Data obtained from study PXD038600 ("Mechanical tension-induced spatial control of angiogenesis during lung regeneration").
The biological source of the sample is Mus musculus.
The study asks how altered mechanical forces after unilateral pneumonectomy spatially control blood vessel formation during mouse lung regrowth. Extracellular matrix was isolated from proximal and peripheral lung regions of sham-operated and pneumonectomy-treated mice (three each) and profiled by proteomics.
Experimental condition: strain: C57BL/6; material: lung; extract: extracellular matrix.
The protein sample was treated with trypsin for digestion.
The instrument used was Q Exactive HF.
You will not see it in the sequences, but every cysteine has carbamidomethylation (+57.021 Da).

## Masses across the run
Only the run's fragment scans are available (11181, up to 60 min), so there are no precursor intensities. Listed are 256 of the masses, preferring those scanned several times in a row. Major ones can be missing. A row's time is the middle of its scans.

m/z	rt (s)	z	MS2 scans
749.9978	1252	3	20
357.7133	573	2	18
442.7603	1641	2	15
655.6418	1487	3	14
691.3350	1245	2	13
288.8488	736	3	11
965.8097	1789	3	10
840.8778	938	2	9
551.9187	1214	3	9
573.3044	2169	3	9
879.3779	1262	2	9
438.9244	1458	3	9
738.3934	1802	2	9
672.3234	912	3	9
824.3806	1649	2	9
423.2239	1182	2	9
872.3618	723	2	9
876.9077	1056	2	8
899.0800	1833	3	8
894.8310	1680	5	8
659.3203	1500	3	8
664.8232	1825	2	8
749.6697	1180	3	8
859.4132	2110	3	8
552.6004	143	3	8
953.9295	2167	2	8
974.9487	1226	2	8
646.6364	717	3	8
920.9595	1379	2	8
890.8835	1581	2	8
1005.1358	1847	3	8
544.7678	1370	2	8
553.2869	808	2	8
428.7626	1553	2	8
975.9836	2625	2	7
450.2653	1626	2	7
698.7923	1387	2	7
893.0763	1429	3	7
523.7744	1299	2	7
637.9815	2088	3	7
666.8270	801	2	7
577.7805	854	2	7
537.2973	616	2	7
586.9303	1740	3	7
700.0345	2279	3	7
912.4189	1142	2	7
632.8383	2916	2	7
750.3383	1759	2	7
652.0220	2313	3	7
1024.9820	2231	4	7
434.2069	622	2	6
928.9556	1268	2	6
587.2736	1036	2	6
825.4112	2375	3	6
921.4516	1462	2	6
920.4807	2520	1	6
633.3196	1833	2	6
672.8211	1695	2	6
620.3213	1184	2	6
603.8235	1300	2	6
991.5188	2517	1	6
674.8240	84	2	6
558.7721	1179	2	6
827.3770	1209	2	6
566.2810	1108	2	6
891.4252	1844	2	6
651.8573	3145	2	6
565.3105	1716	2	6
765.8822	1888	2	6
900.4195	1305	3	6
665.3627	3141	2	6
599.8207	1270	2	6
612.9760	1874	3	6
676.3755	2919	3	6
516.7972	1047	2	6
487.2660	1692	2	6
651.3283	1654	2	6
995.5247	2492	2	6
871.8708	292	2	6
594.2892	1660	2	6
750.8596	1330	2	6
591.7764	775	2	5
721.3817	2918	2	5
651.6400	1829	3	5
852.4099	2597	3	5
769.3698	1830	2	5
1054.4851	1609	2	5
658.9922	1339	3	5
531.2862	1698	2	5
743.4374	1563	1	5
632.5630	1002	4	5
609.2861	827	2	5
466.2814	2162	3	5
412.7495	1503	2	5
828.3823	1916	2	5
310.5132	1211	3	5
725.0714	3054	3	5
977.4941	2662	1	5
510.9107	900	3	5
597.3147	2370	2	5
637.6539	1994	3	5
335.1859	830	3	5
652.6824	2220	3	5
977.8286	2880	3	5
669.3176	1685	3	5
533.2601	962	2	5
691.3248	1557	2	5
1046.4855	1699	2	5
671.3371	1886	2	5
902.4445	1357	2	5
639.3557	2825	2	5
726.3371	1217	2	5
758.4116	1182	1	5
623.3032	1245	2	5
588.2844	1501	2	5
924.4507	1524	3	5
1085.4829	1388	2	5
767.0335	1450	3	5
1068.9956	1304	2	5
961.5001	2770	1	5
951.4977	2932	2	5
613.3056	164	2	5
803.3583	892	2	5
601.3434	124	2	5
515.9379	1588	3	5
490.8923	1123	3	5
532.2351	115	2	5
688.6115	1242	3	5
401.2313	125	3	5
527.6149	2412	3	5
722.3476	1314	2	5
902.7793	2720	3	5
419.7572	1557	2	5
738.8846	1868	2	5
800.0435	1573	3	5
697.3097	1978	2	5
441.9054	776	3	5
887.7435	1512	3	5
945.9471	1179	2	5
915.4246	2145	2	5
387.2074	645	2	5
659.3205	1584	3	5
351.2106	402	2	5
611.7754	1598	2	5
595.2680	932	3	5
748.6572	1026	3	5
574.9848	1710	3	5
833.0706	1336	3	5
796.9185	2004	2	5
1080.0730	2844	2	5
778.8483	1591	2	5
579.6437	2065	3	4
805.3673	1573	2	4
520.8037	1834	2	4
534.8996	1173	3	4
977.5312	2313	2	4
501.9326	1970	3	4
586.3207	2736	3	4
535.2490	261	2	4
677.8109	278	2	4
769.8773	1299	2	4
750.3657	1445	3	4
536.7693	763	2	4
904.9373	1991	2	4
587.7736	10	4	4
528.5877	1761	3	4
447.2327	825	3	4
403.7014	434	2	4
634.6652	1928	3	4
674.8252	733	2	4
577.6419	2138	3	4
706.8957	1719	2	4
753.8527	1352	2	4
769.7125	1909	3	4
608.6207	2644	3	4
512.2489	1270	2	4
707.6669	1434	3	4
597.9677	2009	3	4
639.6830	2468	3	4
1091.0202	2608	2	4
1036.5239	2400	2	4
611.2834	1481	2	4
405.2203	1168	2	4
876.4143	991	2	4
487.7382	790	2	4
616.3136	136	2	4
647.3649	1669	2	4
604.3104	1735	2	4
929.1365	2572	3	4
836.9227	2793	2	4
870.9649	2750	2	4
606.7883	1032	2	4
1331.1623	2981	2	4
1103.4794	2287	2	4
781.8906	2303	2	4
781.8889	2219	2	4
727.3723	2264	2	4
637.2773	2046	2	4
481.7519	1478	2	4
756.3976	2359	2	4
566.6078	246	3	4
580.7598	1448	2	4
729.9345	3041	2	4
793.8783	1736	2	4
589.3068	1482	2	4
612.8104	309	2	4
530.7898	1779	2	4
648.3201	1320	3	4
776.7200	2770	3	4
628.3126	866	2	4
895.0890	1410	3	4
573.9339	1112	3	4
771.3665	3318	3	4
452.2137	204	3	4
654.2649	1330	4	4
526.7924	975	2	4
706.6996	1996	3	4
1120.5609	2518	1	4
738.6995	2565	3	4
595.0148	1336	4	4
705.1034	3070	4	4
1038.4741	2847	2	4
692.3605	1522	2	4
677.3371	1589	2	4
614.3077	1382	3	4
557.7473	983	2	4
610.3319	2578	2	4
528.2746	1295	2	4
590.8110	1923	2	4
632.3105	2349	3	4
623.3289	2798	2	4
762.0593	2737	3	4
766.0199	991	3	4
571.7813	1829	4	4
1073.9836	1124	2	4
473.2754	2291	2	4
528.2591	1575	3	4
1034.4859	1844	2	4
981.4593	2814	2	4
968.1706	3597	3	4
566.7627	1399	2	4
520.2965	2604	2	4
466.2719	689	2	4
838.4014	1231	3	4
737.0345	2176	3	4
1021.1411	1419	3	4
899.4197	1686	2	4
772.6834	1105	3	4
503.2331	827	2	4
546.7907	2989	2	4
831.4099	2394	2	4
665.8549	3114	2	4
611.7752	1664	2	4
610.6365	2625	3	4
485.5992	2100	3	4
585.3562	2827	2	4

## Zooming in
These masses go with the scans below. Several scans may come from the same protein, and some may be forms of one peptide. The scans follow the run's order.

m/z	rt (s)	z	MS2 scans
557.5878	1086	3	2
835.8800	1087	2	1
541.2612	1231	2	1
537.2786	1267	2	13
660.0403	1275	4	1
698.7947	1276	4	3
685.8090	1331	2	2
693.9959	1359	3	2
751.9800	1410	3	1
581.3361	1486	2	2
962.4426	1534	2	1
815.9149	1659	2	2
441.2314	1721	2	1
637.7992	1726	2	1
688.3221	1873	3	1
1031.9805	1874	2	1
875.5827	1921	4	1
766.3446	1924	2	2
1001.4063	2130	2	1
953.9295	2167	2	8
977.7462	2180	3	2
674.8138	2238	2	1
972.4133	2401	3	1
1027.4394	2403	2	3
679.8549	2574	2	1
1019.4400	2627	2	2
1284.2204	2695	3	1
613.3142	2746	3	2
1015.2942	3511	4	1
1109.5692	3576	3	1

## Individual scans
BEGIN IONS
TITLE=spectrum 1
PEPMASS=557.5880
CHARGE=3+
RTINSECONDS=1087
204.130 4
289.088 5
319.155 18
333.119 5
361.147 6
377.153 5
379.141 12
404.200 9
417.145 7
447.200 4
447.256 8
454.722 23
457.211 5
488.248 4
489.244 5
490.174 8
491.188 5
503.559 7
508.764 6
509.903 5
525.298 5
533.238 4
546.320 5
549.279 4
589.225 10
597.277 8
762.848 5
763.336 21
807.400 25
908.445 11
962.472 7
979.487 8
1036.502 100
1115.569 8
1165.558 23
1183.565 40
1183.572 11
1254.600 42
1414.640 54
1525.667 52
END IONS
Likeliest peptide: GAQCAFGATCTVKN(deam)GK (confidence 98%)
What each peak is:
| m/z | ion |
|---|---|
| 204.130 | y2 |
| 319.155 | y3 |
| 333.119 | internal ATC |
| 379.141 | internal CAF |
| 404.200 | y7^2+ |
| 417.145 | b4 |
| 447.256 | y4 |
| 454.722 | y8^2+ |
| 489.244 | internal CTVK |
| 546.320 | y5 |
| 762.848 | y14-H2O^2+ |
| 763.336 | y14-NH3^2+ |
| 807.400 | y7 |
| 908.445 | y8 |
| 962.472 | y9-NH3 |
| 979.487 | y9 |
| 1036.502 | y10 |
| 1165.558 | y11-H2O |
| 1183.572 | y11 |
| 1254.600 | y12 |
| 1414.640 | y13 |
| 1525.667 | y14-NH3 |

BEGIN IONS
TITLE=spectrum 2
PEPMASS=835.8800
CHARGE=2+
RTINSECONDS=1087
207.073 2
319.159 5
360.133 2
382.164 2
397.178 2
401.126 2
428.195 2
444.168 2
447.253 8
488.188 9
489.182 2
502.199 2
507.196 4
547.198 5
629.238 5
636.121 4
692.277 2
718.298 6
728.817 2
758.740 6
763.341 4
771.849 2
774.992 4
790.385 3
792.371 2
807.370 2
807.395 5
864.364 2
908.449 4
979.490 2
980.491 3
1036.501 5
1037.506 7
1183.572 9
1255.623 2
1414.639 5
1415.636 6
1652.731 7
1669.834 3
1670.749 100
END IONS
Same neutral mass as scan 1, at another charge and at about the same time. Shared peaks include scan 1's y3, y4, y7, y8, y9, y10, y11 and y13.
Likeliest peptide: GAQCAFGATCTVKN(deam)GK (confidence 90%)
What each peak is:
| m/z | ion |
|---|---|
| 319.159 | y3 |
| 360.133 | internal AQC |
| 447.253 | y4 |
| 488.188 | b5 |
| 507.196 | internal QCAF |
| 692.277 | b7 |
| 763.341 | y14-NH3^2+ |
| 771.849 | y14^2+ |
| 807.370 | y15^2+ |
| 807.395 | y7 |
| 864.364 | b9 |
| 908.449 | y8 |
| 979.490 | y9 |
| 1036.501 | y10 |
| 1183.572 | y11 |
| 1414.639 | y13 |
| 1415.636 | y13 isotope |
| 1670.749 | precursor |

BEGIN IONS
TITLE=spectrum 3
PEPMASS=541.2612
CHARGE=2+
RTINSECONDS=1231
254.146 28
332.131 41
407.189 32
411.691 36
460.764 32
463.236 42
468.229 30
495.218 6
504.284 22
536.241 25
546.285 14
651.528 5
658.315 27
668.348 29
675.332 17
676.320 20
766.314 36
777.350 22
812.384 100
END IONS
Likeliest peptide: no confident match

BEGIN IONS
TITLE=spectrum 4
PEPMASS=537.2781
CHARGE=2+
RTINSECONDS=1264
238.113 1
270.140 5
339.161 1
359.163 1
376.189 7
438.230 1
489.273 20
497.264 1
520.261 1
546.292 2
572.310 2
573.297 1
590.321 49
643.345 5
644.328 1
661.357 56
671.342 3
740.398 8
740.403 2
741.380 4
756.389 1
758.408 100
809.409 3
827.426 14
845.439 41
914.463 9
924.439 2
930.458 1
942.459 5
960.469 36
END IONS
Likeliest peptide: unknown

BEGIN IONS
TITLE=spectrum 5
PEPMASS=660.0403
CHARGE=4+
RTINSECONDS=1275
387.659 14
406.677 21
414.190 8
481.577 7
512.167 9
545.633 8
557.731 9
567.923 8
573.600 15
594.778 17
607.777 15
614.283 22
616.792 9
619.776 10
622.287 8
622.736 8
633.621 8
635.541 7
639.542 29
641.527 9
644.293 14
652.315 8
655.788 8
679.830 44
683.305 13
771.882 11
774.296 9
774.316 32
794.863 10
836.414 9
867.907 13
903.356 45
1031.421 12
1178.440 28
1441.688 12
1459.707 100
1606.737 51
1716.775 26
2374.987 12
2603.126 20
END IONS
Likeliest peptide: GAVRDDCEQM(ox)TGLCSCRPGVAGPK (confidence 90%)
What each peak is:
| m/z | ion |
|---|---|
| 387.659 | b7^2+ |
| 414.190 | internal CRP |
| 594.778 | y11^2+ |
| 614.283 | b6 |
| 655.788 | precursor-NH3^4+ |
| 679.830 | y13^2+ |
| 774.316 | b7 |
| 794.863 | y15-H2O^2+ |
| 867.907 | y16^2+ |
| 903.356 | b8 |
| 1031.421 | b9 |
| 1178.440 | b10 |
| 1441.688 | y14-H2O |
| 1459.707 | y14 |
| 1606.737 | y15 |
| 1716.775 | y16-H2O |

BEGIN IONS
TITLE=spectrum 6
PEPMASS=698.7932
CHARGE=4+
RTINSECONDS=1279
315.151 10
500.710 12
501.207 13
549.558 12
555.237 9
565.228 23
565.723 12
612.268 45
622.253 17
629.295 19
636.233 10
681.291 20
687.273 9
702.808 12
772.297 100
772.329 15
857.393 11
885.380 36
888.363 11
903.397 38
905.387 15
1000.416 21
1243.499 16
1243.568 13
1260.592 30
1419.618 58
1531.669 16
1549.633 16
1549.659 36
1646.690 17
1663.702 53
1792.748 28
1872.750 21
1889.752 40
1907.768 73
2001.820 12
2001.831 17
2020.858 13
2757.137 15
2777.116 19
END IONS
Likeliest peptide: no confident match

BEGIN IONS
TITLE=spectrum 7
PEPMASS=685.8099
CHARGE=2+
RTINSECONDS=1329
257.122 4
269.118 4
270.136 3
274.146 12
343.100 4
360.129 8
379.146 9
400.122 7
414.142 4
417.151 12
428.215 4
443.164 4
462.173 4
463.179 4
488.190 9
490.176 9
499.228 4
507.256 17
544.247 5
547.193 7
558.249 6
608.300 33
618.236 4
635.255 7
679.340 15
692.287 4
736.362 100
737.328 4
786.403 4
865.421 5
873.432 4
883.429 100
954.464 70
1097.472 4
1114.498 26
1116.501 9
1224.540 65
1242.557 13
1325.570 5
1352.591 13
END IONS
Relative to scan 1, the neutral mass is about 300.14 Da lighter. Recurring here: scan 1's b4. Shifted by that mass: that scan's y7 to 507.256 (y4 here), y8 to 608.300 (y5 here), y9 to 679.340 (y6 here), y10 to 736.362 (y7 here), y11 to 883.429 (y8 here).
Likeliest peptide: GAQCAFGATCTVK (confidence 99%)
What each peak is:
| m/z | ion |
|---|---|
| 257.122 | b3 |
| 360.129 | internal AQC |
| 400.122 | b4-NH3 |
| 417.151 | b4 |
| 488.190 | b5 |
| 507.256 | y4 |
| 608.300 | y5 |
| 618.236 | b6-NH3 |
| 635.255 | b6 |
| 679.340 | y6 |
| 692.287 | b7 |
| 736.362 | y7 |
| 865.421 | y8-H2O |
| 883.429 | y8 |
| 954.464 | y9 |
| 1097.472 | y10-NH3 |
| 1114.498 | y10 |
| 1224.540 | y11-H2O |
| 1242.557 | y11 |

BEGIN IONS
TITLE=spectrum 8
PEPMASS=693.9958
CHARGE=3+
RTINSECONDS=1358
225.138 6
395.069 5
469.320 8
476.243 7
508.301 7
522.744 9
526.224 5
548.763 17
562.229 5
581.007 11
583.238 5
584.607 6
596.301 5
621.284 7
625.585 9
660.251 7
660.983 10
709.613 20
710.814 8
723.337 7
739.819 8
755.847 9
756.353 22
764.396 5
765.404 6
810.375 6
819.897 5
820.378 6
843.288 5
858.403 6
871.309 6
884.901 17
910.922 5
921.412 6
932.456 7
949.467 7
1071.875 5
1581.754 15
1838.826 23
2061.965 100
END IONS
Likeliest peptide: QLAEGASQQAM(ox)NAQEGFKR (confidence 90%)
What each peak is:
| m/z | ion |
|---|---|
| 548.763 | y9^2+ |
| 755.847 | y13^2+ |
| 764.396 | y6 |
| 819.897 | y15^2+ |
| 910.922 | y17-H2O^2+ |
| 932.456 | y8-NH3 |
| 949.467 | y8 |
| 1581.754 | y14 |
| 1838.826 | y17 |

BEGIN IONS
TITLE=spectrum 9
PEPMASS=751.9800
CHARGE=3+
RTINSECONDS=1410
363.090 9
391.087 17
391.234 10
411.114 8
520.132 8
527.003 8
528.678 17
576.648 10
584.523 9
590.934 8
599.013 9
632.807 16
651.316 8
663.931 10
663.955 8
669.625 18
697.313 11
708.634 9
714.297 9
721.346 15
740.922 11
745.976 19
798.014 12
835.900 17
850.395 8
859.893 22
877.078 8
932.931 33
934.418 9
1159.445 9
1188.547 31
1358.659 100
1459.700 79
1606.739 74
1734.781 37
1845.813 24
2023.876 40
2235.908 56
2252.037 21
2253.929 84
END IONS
Relative to scan 5, this peptide measures about 383.21 Da lighter. Shared peaks include scan 5's y14 and y15. Moved by the same mass: that scan's b8 to 520.132 (b4 here).
Likeliest peptide: DDCEQM(ox)TGLCSCRPGVAGPK (confidence 90%)
What each peak is:
| m/z | ion |
|---|---|
| 363.090 | a3 |
| 391.087 | b3 |
| 391.234 | y8^2+ |
| 520.132 | b4 |
| 651.316 | y12^2+ |
| 721.346 | y14-H2O^2+ |
| 745.976 | precursor-H2O^3+ |
| 1188.547 | y11 |
| 1358.659 | y13 |
| 1459.700 | y14 |
| 1606.739 | y15 |
| 1734.781 | y16 |
| 1845.813 | y17-H2O |
| 2023.876 | y18 |
| 2253.929 | precursor |

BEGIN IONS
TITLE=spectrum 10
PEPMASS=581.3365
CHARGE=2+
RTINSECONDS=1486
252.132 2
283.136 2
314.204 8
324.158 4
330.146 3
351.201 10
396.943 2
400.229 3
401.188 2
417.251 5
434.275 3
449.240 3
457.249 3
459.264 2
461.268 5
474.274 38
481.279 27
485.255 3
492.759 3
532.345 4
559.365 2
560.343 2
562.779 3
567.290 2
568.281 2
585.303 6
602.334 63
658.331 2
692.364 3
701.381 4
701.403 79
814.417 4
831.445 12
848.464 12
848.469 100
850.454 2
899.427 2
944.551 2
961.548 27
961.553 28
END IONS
Likeliest peptide: SLICKVNLSK (confidence 90%)
What each peak is:
| m/z | ion |
|---|---|
| 314.204 | b3 |
| 351.201 | b6^2+ |
| 461.268 | y4 |
| 481.279 | y8^2+ |
| 560.343 | y5 |
| 585.303 | b5-NH3 |
| 602.334 | b5 |
| 701.403 | b6 |
| 831.445 | y7-NH3 |
| 848.464 | y7 |
| 961.548 | y8 |

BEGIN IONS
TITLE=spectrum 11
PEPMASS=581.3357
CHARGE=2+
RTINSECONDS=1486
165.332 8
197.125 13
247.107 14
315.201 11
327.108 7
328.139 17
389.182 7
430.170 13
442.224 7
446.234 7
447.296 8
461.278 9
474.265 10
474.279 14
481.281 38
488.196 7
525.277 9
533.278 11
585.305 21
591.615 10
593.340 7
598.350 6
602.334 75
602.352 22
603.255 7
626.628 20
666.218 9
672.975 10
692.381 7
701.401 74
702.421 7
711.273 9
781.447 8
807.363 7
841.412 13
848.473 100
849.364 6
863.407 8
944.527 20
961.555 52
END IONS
Same precursor as scan 10 and at about the same time. The peaks in common include scan 10's b5, b6, y4, y7, y8 and y8^2+.
Likeliest peptide: SLICKVNLSK (confidence 90%)
What each peak is:
| m/z | ion |
|---|---|
| 461.278 | y4 |
| 481.281 | y8^2+ |
| 585.305 | b5-NH3 |
| 602.334 | b5 |
| 701.401 | b6 |
| 848.473 | y7 |
| 944.527 | y8-NH3 |
| 961.555 | y8 |

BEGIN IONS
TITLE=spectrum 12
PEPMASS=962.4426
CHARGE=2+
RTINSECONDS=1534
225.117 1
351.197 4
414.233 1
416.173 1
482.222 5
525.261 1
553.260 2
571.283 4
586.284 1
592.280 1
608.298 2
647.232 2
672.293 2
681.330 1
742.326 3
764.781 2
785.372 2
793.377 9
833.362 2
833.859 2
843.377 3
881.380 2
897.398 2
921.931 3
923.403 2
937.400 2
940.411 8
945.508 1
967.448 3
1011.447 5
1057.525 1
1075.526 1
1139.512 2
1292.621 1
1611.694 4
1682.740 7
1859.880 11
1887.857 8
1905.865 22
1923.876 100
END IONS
Against scan 8, this peptide measures about 156.09 Da lighter. Shifted by that mass: scan 8's y6 to 608.298 (y5 here), y8 to 793.377 (y7 here), y17 to 1682.740 (y16 here).
Likeliest peptide: QLAEGASQQAM(ox)NAQEGFK (confidence 90%)
What each peak is:
| m/z | ion |
|---|---|
| 351.197 | y3 |
| 482.222 | b5-NH3 |
| 553.260 | b6-NH3 |
| 608.298 | y5 |
| 785.372 | b8 |
| 793.377 | y7 |
| 833.362 | y16-NH3^2+ |
| 833.859 | y16-NH3^2+ isotope |
| 940.411 | y8 |
| 967.448 | b10-NH3 |
| 1011.447 | y9 |
| 1139.512 | y10 |
| 1611.694 | y15 |
| 1682.740 | y16 |
| 1923.876 | precursor |

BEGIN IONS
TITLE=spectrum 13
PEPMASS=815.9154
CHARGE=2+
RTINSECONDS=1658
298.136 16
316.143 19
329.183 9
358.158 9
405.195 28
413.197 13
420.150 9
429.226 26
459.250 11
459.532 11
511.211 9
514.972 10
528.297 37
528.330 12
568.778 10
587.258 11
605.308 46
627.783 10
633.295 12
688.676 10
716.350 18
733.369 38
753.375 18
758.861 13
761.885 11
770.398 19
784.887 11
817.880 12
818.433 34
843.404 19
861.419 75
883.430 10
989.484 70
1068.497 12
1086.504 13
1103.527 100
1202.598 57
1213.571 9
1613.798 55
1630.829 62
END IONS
Likeliest peptide: VTDLVNQQQSLEEK (confidence 99%)
What each peak is:
| m/z | ion |
|---|---|
| 298.136 | b3-H2O |
| 316.143 | b3 |
| 405.195 | y3 |
| 429.226 | b4 |
| 528.297 | b5 |
| 605.308 | y5 |
| 716.350 | y6-NH3 |
| 733.369 | y6 |
| 753.375 | b7-NH3 |
| 770.398 | b7 |
| 843.404 | y7-H2O |
| 861.419 | y7 |
| 989.484 | y8 |
| 1086.504 | y9-NH3 |
| 1103.527 | y9 |
| 1202.598 | y10 |

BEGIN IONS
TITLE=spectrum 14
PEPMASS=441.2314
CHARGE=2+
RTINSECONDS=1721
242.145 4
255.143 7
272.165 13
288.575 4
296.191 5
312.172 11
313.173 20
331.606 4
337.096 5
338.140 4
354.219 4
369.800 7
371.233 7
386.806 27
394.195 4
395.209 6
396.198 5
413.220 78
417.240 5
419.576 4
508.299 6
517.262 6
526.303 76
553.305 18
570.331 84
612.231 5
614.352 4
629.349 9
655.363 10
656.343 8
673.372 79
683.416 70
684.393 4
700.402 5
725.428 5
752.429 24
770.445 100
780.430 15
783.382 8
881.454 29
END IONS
Likeliest peptide: (pyro)-QPFLTHR (confidence 99%)
What each peak is:
| m/z | ion |
|---|---|
| 255.143 | y4-NH3^2+ |
| 312.172 | y2 |
| 338.140 | b3-H2O |
| 395.209 | y3-H2O |
| 396.198 | y3-NH3 |
| 413.220 | y3 |
| 508.299 | y4-H2O |
| 526.303 | y4 |
| 655.363 | y5-H2O |
| 656.343 | y5-NH3 |
| 673.372 | y5 |
| 881.454 | precursor |

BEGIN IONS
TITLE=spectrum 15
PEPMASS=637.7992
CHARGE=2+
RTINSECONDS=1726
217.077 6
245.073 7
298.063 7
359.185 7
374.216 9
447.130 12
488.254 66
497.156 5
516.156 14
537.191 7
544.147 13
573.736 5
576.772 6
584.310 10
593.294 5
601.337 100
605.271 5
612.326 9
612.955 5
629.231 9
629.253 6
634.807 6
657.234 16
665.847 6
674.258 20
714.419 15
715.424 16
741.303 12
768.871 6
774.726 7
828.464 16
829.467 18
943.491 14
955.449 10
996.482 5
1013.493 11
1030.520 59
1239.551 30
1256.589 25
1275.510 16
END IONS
Likeliest peptide: DESDNLLNQAR (confidence 99%)
What each peak is:
| m/z | ion |
|---|---|
| 217.077 | a2 |
| 245.073 | b2 |
| 374.216 | y3 |
| 447.130 | b4 |
| 488.254 | y4 |
| 544.147 | b5-NH3 |
| 584.310 | y5-NH3 |
| 601.337 | y5 |
| 657.234 | b6-NH3 |
| 674.258 | b6 |
| 714.419 | y6 |
| 828.464 | y7 |
| 943.491 | y8 |
| 1013.493 | y9-NH3 |
| 1030.520 | y9 |

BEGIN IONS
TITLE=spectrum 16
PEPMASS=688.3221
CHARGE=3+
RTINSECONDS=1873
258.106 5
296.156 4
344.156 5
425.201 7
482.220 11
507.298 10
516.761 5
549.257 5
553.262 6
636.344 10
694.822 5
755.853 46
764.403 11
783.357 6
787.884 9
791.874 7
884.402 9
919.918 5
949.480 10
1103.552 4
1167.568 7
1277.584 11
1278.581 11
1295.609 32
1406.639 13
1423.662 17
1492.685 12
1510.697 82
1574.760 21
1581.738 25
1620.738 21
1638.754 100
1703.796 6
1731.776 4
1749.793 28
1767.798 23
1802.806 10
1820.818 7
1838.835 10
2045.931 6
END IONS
Against scan 8, this peptide measures about 17.02 Da lighter. The peaks in common include that scan's y6, y8, y13^2+, y14 and y17.
Likeliest peptide: (pyro)-QLAEGASQQAM(ox)NAQEGFKR (confidence 99%)
What each peak is:
| m/z | ion |
|---|---|
| 258.106 | internal QE |
| 296.156 | b3 |
| 344.156 | internal SQQ |
| 425.201 | b4 |
| 482.220 | b5 |
| 507.298 | y4 |
| 553.262 | b6 |
| 636.344 | y5 |
| 755.853 | y13^2+ |
| 764.403 | y6 |
| 884.402 | y16^2+ |
| 919.918 | y17^2+ |
| 949.480 | y8 |
| 1103.552 | y10-CH4SO |
| 1278.581 | y11-NH3 |
| 1295.609 | y11 |
| 1406.639 | y12-NH3 |
| 1423.662 | y12 |
| 1492.685 | y13-H2O |
| 1510.697 | y13 |
| 1574.760 | y15-CH4SO |
| 1581.738 | y14 |
| 1620.738 | y15-H2O |
| 1638.754 | y15 |
| 1703.796 | y16-CH4SO |
| 1749.793 | y16-H2O |
| 1767.798 | y16 |
| 1820.818 | y17-H2O |
| 1838.835 | y17 |

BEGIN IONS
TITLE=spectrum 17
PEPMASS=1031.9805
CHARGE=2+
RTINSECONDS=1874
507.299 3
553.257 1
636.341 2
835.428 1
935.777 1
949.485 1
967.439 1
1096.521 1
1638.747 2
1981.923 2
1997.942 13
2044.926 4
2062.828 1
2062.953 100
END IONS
The same neutral mass as scan 16, in a different charge state and at about the same time. The peaks in common include that scan's b6, y4, y5, y8 and y15.
Likeliest peptide: (pyro)-QLAEGASQQAM(ox)NAQEGFKR (confidence 90%)
What each peak is:
| m/z | ion |
|---|---|
| 507.299 | y4 |
| 553.257 | b6 |
| 636.341 | y5 |
| 835.428 | y7 |
| 949.485 | y8 |
| 967.439 | b10 |
| 1096.521 | y9 |
| 1638.747 | y15 |
| 2062.953 | precursor |

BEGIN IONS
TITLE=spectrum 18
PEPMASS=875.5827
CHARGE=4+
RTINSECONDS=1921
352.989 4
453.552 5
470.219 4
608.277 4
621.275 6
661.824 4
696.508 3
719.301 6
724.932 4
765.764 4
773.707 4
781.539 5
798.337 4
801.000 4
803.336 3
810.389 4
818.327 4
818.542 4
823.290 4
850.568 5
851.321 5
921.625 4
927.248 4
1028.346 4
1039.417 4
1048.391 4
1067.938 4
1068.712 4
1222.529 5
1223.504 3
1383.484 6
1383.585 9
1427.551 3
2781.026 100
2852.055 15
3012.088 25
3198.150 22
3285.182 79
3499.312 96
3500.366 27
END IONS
Likeliest peptide: TLSGECAPCDCNGN(deam)SHECLDGSGFCLHCQR (confidence 50%) or another sequence or form (confidence 50%)
What each peak is:
| m/z | ion |
|---|---|
| 470.219 | b5-H2O |
| 719.301 | b7 |
| 798.337 | b8-H2O |
| 1039.417 | y17^2+ |
| 2781.026 | y23 |
| 2852.055 | y24 |
| 3012.088 | y25 |
| 3198.150 | y27 |
| 3285.182 | y28 |
| 3499.312 | precursor |

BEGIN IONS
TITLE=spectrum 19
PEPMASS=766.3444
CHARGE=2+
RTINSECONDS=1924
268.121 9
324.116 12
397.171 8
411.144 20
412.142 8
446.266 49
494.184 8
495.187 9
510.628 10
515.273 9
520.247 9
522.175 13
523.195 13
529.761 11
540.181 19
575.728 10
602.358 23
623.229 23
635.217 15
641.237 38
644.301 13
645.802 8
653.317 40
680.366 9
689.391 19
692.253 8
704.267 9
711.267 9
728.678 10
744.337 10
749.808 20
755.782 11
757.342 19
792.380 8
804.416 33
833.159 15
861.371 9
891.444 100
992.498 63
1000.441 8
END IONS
Likeliest peptide: (pyro)-QDPSETSDSGVTLGR (confidence 99%)
What each peak is:
| m/z | ion |
|---|---|
| 324.116 | b3 |
| 411.144 | b4 |
| 446.266 | y4 |
| 522.175 | b5-H2O |
| 540.181 | b5 |
| 602.358 | y6 |
| 623.229 | b6-H2O |
| 641.237 | b6 |
| 644.301 | y13-H2O^2+ |
| 653.317 | y13^2+ |
| 689.391 | y7 |
| 757.342 | precursor-H2O^2+ |
| 804.416 | y8 |
| 891.444 | y9 |
| 992.498 | y10 |

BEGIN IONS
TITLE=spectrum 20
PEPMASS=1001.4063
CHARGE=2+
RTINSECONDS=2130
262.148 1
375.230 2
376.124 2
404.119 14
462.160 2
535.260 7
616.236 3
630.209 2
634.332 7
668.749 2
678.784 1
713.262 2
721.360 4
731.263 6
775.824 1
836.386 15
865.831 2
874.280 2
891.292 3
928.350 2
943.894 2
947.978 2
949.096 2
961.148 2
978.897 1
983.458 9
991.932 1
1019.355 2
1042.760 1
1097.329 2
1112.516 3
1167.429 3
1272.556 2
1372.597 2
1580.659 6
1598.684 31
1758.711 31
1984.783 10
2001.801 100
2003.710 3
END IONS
Likeliest peptide: DQCPETCQFN(deam)SVCLSR (confidence 99%)
What each peak is:
| m/z | ion |
|---|---|
| 262.148 | y2 |
| 375.230 | y3 |
| 376.124 | a3 |
| 404.119 | b3 |
| 462.160 | internal N(deam)SVC |
| 535.260 | y4 |
| 616.236 | internal PETCQ |
| 630.209 | b5 |
| 634.332 | y5 |
| 713.262 | b6-H2O |
| 721.360 | y6 |
| 731.263 | b6 |
| 836.386 | y7 |
| 874.280 | b7-NH3 |
| 891.292 | b7 |
| 943.894 | y15^2+ |
| 983.458 | y8 |
| 1019.355 | b8 |
| 1372.597 | y11 |
| 1580.659 | y13-H2O |
| 1598.684 | y13 |
| 1758.711 | y14 |
| 2001.801 | precursor |

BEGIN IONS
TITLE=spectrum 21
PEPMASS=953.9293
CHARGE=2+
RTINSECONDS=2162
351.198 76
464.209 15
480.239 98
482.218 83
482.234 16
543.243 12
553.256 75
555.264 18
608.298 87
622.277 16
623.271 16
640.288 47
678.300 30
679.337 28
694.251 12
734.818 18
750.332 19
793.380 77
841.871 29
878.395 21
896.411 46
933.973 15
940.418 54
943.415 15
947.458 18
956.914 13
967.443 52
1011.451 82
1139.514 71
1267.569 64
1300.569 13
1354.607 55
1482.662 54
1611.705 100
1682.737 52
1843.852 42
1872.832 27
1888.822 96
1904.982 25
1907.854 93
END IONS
Relative to scan 12, the neutral mass is about 17.03 Da lighter. Recurring here: that scan's y3, y5, y7, y8, y9, y10, y15 and y16.
Likeliest peptide: (pyro)-QLAEGASQQAM(ox)NAQEGFK (confidence 99%)
What each peak is:
| m/z | ion |
|---|---|
| 351.198 | y3 |
| 464.209 | b5-H2O |
| 480.239 | y4 |
| 482.218 | b5 |
| 553.256 | b6 |
| 608.298 | y5 |
| 622.277 | b7-H2O |
| 623.271 | b7-NH3 |
| 640.288 | b7 |
| 679.337 | y6 |
| 750.332 | b8-H2O |
| 793.380 | y7 |
| 841.871 | y16^2+ |
| 878.395 | b9-H2O |
| 896.411 | b9 |
| 940.418 | y8 |
| 947.458 | y9-CH4SO |
| 967.443 | b10 |
| 1011.451 | y9 |
| 1139.514 | y10 |
| 1267.569 | y11 |
| 1354.607 | y12 |
| 1482.662 | y14 |
| 1611.705 | y15 |
| 1682.737 | y16 |

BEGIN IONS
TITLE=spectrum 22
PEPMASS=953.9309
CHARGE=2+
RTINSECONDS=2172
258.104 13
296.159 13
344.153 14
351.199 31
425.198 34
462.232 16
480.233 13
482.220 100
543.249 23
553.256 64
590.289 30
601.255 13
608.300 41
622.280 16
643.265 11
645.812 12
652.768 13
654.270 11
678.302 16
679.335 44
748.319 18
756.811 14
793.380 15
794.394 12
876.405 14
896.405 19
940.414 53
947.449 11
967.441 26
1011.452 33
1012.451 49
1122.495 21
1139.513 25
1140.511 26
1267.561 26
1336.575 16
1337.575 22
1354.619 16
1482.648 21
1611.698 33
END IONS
The same precursor as scan 21 and at about the same time. Shared peaks include that scan's y7, y8, y9, y10, y11, y12, y14 and y15.
Likeliest peptide: (pyro)-QLAEGASQQAM(ox)NAQEGFK (confidence 99%)
What each peak is:
| m/z | ion |
|---|---|
| 296.159 | b3 |
| 344.153 | internal SQQ |
| 351.199 | y3 |
| 425.198 | b4 |
| 462.232 | y4-H2O |
| 480.233 | y4 |
| 482.220 | b5 |
| 553.256 | b6 |
| 590.289 | y5-H2O |
| 608.300 | y5 |
| 622.280 | b7-H2O |
| 679.335 | y6 |
| 793.380 | y7 |
| 896.405 | b9 |
| 940.414 | y8 |
| 947.449 | y9-CH4SO |
| 967.441 | b10 |
| 1011.452 | y9 |
| 1122.495 | y10-NH3 |
| 1139.513 | y10 |
| 1140.511 | y10 isotope |
| 1267.561 | y11 |
| 1336.575 | y12-H2O |
| 1337.575 | y12-NH3 |
| 1354.619 | y12 |
| 1482.648 | y14 |
| 1611.698 | y15 |

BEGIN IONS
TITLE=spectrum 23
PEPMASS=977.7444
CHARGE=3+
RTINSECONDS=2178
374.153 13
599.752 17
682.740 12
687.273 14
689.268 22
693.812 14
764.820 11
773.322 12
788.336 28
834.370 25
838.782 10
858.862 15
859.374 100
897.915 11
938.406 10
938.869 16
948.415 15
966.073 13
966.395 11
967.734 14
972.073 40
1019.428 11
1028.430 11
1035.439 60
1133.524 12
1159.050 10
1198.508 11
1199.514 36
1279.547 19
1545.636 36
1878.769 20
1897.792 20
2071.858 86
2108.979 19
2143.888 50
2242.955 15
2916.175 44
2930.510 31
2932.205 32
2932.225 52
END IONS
Likeliest peptide: NVCPAM(ox)VAPVCGSDASTYSNECELQR (confidence 90%)
What each peak is:
| m/z | ion |
|---|---|
| 599.752 | y9^2+ |
| 689.268 | b6 |
| 788.336 | b7 |
| 834.370 | y6 |
| 858.862 | y15^2+ |
| 859.374 | b8 |
| 938.406 | b9-H2O |
| 938.869 | y16^2+ |
| 948.415 | y7 |
| 972.073 | precursor-NH3^3+ |
| 1035.439 | y8 |
| 1198.508 | y9 |
| 1279.547 | y23^2+ |
| 1545.636 | b15 |
| 1878.769 | b18-H2O |
| 2143.888 | y19 |
| 2242.955 | y20 |

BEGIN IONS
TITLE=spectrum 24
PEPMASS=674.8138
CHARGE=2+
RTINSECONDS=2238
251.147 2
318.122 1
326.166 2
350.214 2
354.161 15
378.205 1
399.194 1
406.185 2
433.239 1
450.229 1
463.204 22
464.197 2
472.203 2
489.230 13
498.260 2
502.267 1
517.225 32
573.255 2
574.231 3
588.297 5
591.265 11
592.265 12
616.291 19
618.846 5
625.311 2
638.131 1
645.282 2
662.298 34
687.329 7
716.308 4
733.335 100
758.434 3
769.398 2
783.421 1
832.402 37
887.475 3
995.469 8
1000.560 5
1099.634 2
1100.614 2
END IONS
Likeliest peptide: (pyro)-QELYVAAQGACR (confidence 99%)
What each peak is:
| m/z | ion |
|---|---|
| 318.122 | y2-NH3 |
| 326.166 | a3 |
| 354.161 | b3 |
| 406.185 | y3 |
| 463.204 | y4 |
| 489.230 | a4 |
| 517.225 | b4 |
| 574.231 | y5-NH3 |
| 588.297 | a5 |
| 591.265 | y5 |
| 616.291 | b5 |
| 662.298 | y6 |
| 687.329 | b6 |
| 716.308 | y7-NH3 |
| 733.335 | y7 |
| 832.402 | y8 |
| 995.469 | y9 |
Probable second peptide in the scan: IHVLEAQDLIAK, 2+, precursor 675.39. Ions: b2 251.147, b3 350.214, y7 758.434, y8 887.475, y9 1000.560, y10 1099.634

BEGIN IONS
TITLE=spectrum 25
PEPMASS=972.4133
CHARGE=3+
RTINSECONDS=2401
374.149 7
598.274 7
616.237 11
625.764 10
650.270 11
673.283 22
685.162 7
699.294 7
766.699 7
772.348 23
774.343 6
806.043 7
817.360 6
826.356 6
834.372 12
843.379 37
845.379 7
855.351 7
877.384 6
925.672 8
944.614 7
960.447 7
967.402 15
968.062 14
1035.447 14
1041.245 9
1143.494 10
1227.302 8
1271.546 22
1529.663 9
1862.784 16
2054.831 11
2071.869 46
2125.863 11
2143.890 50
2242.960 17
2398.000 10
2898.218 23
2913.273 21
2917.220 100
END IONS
Compared with scan 23, this peptide measures about 15.99 Da lighter. Shared peaks include that scan's y6, y8, y19 and y20. Shifted by that mass, divided by the ion's charge: that scan's b6 to 673.283, b7 to 772.348, b8 to 843.379, b15 to 1529.663, y23^2+ to 1271.546.
Likeliest peptide: NVCPAMVAPVCGSDASTYSNECELQR (confidence 90%)
What each peak is:
| m/z | ion |
|---|---|
| 374.149 | b3 |
| 616.237 | internal PVCGSD |
| 673.283 | b6 |
| 772.348 | b7 |
| 826.356 | b8-NH3 |
| 834.372 | y6 |
| 843.379 | b8 |
| 1035.447 | y8 |
| 1271.546 | y23^2+ |
| 1529.663 | b15 |
| 1862.784 | b18-H2O |
| 2054.831 | y18-H2O |
| 2125.863 | y19-H2O |
| 2143.890 | y19 |
| 2242.960 | y20 |

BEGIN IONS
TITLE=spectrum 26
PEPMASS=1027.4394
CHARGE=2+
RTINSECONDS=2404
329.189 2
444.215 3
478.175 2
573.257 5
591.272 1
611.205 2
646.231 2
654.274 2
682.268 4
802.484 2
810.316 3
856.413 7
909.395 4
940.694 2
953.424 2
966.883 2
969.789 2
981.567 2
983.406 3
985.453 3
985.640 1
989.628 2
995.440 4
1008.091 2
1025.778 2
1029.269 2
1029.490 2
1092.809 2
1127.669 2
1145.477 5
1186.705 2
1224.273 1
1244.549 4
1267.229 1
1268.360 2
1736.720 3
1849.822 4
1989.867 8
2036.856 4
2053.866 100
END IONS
Likeliest peptide: GM(ox)LCGFGAVCEPSVEDPGR (confidence 99%)
What each peak is:
| m/z | ion |
|---|---|
| 329.189 | y3 |
| 444.215 | y4 |
| 478.175 | b4 |
| 573.257 | y5 |
| 654.274 | a6 |
| 682.268 | b6 |
| 810.316 | b8 |
| 856.413 | y8 |
| 909.395 | b9 |
| 985.453 | y9 |
| 995.440 | precursor-CH4SO^2+ |
| 1145.477 | y10 |
| 1244.549 | y11 |
| 1736.720 | y16 |
| 1849.822 | y17 |
| 2053.866 | precursor |

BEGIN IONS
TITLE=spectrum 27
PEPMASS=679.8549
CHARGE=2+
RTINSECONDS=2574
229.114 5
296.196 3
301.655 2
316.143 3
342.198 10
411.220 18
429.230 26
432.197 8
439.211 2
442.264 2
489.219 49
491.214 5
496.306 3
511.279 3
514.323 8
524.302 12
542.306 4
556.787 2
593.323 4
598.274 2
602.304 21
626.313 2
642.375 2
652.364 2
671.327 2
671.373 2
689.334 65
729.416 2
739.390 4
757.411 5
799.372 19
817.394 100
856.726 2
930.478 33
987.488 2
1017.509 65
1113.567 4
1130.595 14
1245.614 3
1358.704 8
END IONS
Likeliest peptide: LDISIQSLGPCR (confidence 99%)
What each peak is:
| m/z | ion |
|---|---|
| 229.114 | b2 |
| 342.198 | b3 |
| 411.220 | b4-H2O |
| 429.230 | b4 |
| 432.197 | y3 |
| 442.264 | internal ISIQ |
| 489.219 | y4 |
| 514.323 | a5 |
| 524.302 | b5-H2O |
| 542.306 | b5 |
| 556.787 | y10-H2O^2+ |
| 602.304 | y5 |
| 652.364 | b6-H2O |
| 671.327 | y6-H2O |
| 689.334 | y6 |
| 739.390 | b7-H2O |
| 757.411 | b7 |
| 799.372 | y7-H2O |
| 817.394 | y7 |
| 930.478 | y8 |
| 1017.509 | y9 |
| 1113.567 | y10-NH3 |
| 1130.595 | y10 |
| 1245.614 | y11 |
| 1358.704 | precursor |

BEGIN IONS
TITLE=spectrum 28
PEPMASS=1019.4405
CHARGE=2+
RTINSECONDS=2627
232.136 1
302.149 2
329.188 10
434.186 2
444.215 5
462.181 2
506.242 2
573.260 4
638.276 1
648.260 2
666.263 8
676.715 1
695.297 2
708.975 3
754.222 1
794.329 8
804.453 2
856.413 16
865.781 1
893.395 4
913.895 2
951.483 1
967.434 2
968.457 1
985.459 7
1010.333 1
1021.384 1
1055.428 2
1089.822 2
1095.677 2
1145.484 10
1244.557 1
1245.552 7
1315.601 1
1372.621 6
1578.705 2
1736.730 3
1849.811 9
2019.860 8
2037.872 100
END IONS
Relative to scan 26, the neutral mass is about 16.00 Da lighter. Shared peaks include that scan's y4, y5, y8, y9, y10, y11, y16 and y17. Moved by the same mass: that scan's b4 to 462.181, b6 to 666.263, b8 to 794.329, b9 to 893.395.
Likeliest peptide: GMLCGFGAVCEPSVEDPGR (confidence 99%)
What each peak is:
| m/z | ion |
|---|---|
| 232.136 | y2 |
| 302.149 | b3 |
| 329.188 | y3 |
| 434.186 | a4 |
| 444.215 | y4 |
| 462.181 | b4 |
| 573.260 | y5 |
| 638.276 | a6 |
| 648.260 | b6-H2O |
| 666.263 | b6 |
| 794.329 | b8 |
| 856.413 | y8 |
| 893.395 | b9 |
| 967.434 | y9-H2O |
| 985.459 | y9 |
| 1145.484 | y10 |
| 1244.557 | y11 |
| 1315.601 | y12 |
| 1372.621 | y13 |
| 1736.730 | y16 |
| 1849.811 | y17 |
| 2037.872 | precursor |

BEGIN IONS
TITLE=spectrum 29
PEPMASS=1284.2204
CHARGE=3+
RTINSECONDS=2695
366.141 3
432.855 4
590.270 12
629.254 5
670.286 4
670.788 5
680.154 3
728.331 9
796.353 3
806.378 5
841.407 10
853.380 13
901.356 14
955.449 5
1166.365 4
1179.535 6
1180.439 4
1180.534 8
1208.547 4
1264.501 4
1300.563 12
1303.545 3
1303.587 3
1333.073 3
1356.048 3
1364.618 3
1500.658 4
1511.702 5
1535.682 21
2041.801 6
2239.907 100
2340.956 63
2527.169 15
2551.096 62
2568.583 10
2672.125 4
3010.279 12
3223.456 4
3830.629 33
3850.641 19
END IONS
Likeliest peptide: IECPEVLNCANPITPTGECCPVCPQTGGGDTSFGR (confidence 90%)
What each peak is:
| m/z | ion |
|---|---|
| 590.270 | y12^2+ |
| 629.254 | b5 |
| 670.286 | y13^2+ |
| 670.788 | y13^2+ isotope |
| 728.331 | b6 |
| 796.353 | y8 |
| 841.407 | b7 |
| 853.380 | y9 |
| 955.449 | b8 |
| 1179.535 | y12 |
| 1180.534 | y12 isotope |
| 1300.563 | b11 |
| 1333.073 | y25^2+ |
| 1535.682 | y15 |
| 2041.801 | y19 |
| 2239.907 | y21 |
| 2340.956 | y22 |
| 2551.096 | y24 |
| 2672.125 | b23 |
| 3010.279 | y28 |
| 3850.641 | precursor |

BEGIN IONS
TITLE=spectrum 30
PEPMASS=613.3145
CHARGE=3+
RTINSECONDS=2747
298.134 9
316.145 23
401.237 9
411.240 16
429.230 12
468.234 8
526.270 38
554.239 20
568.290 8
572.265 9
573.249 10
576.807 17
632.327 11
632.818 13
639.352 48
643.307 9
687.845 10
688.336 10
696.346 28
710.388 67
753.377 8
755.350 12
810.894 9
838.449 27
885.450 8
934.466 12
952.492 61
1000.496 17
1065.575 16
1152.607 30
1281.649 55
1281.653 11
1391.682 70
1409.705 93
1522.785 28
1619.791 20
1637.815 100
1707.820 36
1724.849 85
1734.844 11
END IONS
Likeliest peptide: LSDLQESINQALDHVR (confidence 99%)
What each peak is:
| m/z | ion |
|---|---|
| 298.134 | b3-H2O |
| 316.145 | b3 |
| 401.237 | a4 |
| 411.240 | y3 |
| 429.230 | b4 |
| 468.234 | y8-NH3^2+ |
| 526.270 | y4 |
| 568.290 | y10-NH3^2+ |
| 576.807 | y10^2+ |
| 632.327 | y11-H2O^2+ |
| 632.818 | y11-NH3^2+ |
| 639.352 | y5 |
| 696.346 | y12-H2O^2+ |
| 710.388 | y6 |
| 753.377 | y13-NH3^2+ |
| 755.350 | b7-H2O |
| 810.894 | y14-NH3^2+ |
| 838.449 | y7 |
| 952.492 | y8 |
| 1000.496 | b9 |
| 1065.575 | y9 |
| 1152.607 | y10 |
| 1281.653 | y11 |
| 1391.682 | y12-H2O |
| 1409.705 | y12 |
| 1522.785 | y13 |
| 1619.791 | y14-H2O |
| 1637.815 | y14 |
| 1707.820 | y15-NH3 |
| 1724.849 | y15 |

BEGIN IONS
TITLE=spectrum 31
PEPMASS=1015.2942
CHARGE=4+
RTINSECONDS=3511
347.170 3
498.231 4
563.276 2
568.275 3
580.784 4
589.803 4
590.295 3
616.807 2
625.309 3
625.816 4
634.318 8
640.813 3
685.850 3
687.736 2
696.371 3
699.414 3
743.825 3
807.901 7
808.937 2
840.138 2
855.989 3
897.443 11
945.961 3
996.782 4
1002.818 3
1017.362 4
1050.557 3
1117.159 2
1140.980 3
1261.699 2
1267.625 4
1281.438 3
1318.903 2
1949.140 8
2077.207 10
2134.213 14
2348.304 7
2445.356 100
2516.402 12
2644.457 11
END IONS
Likeliest peptide: AIVDVHFDPTTAFQAPDVGQALLQQIQVSRPWALAVR (confidence 90%)
What each peak is:
| m/z | ion |
|---|---|
| 347.170 | internal AFQ |
| 625.309 | b12-H2O^2+ |
| 625.816 | b12-H2O^2+ isotope |
| 634.318 | b12^2+ |
| 897.443 | b8 |
| 1267.625 | b12 |
| 1949.140 | y17 |
| 2077.207 | y18 |
| 2134.213 | y19 |
| 2348.304 | y21 |
| 2445.356 | y22 |
| 2516.402 | y23 |
| 2644.457 | y24 |

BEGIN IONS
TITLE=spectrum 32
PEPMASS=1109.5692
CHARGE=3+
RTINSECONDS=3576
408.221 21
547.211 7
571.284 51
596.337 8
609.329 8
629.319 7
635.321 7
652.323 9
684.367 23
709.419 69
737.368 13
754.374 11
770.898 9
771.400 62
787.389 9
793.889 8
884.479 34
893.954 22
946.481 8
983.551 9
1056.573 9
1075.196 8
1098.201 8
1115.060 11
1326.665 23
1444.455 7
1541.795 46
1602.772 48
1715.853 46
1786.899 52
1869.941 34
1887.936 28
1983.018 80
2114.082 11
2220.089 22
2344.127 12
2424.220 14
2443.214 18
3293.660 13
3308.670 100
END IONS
Likeliest peptide: LPASLNLPSYSGCLELATLNNDVISLYNFK (confidence 90%)
What each peak is:
| m/z | ion |
|---|---|
| 408.221 | y3 |
| 571.284 | y4 |
| 596.337 | b6 |
| 684.367 | y5 |
| 709.419 | b7 |
| 754.374 | y6-NH3 |
| 770.898 | y13^2+ |
| 771.400 | y6 |
| 884.479 | y7 |
| 983.551 | y8 |
| 1056.573 | b10 |
| 1326.665 | y11 |
| 1602.772 | b15 |
| 1715.853 | b16 |
| 1786.899 | b17 |
| 1869.941 | b18-H2O |
| 1887.936 | b18 |
| 1983.018 | b19-H2O |
| 2344.127 | b22 |
| 2443.214 | b23 |

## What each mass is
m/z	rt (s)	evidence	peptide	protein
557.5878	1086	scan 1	GAQCAFGATCTVKN(deam)GK	Agrn
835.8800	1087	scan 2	GAQCAFGATCTVKN(deam)GK	Agrn
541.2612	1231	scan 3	no label	-
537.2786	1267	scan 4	no label	-
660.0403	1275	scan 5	GAVRDDCEQM(ox)TGLCSCRPGVAGPK	Agrn
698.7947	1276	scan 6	no label	-
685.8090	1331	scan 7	GAQCAFGATCTVK	Agrn
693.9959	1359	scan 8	QLAEGASQQAM(ox)NAQEGFKR	Lamb3
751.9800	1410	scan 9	DDCEQM(ox)TGLCSCRPGVAGPK	Agrn
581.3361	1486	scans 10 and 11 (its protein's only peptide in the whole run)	SLICKVNLSK	Bltp2 (rests on one peptide)
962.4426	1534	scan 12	QLAEGASQQAM(ox)NAQEGFK	Lamb3
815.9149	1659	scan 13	VTDLVNQQQSLEEK	Odf2
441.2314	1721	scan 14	(pyro)-QPFLTHR	Lama4
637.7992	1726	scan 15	DESDNLLNQAR	Lama4
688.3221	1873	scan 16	(pyro)-QLAEGASQQAM(ox)NAQEGFKR	Lamb3
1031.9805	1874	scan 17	(pyro)-QLAEGASQQAM(ox)NAQEGFKR	Lamb3
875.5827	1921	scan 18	TLSGECAPCDCNGN(deam)SHECLDGSGFCLHCQR (uncertain)	Lama4, if the peptide is right
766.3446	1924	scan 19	(pyro)-QDPSETSDSGVTLGR	Lama4
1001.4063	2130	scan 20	DQCPETCQFN(deam)SVCLSR	Agrn
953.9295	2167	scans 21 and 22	(pyro)-QLAEGASQQAM(ox)NAQEGFK	Lamb3
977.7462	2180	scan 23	NVCPAM(ox)VAPVCGSDASTYSNECELQR	Agrn
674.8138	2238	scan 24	(pyro)-QELYVAAQGACR	Agrn
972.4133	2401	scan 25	NVCPAMVAPVCGSDASTYSNECELQR	Agrn
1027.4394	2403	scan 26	GM(ox)LCGFGAVCEPSVEDPGR	Agrn
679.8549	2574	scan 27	LDISIQSLGPCR	Agrn
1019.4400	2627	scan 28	GMLCGFGAVCEPSVEDPGR	Agrn
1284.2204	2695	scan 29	IECPEVLNCANPITPTGECCPVCPQTGGGDTSFGR	Col5a2
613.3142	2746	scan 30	LSDLQESINQALDHVR	Lama4
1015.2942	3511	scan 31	AIVDVHFDPTTAFQAPDVGQALLQQIQVSRPWALAVR	Agrn
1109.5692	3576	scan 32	LPASLNLPSYSGCLELATLNNDVISLYNFK	Lama4

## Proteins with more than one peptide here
- Scans 1, 2, 5, 7, 9, 20, 23, 24, 25, 26, 27, 28 and 31: 10 peptides of Agrin (Agrn, A2ASQ1). These scans cover residues 69-87, 95-120, 288-303, 365-380, 635-646, 748-771, 854-865 and 1086-1122 of its 1950 residues.
- Scans 8, 12, 16, 17, 21 and 22: 2 peptides of Laminin subunit beta-3 (Lamb3, Q61087). These scans cover residues 1058-1076 of its 1168 residues.
- Scans 14, 15, 19, 30 and 32: 5 peptides of Laminin subunit alpha-4 (Lama4, P97927). These scans cover residues 45-59, 427-433, 478-493, 660-670 and 988-1017 of its 1816 residues. Scan 18 may belong here too.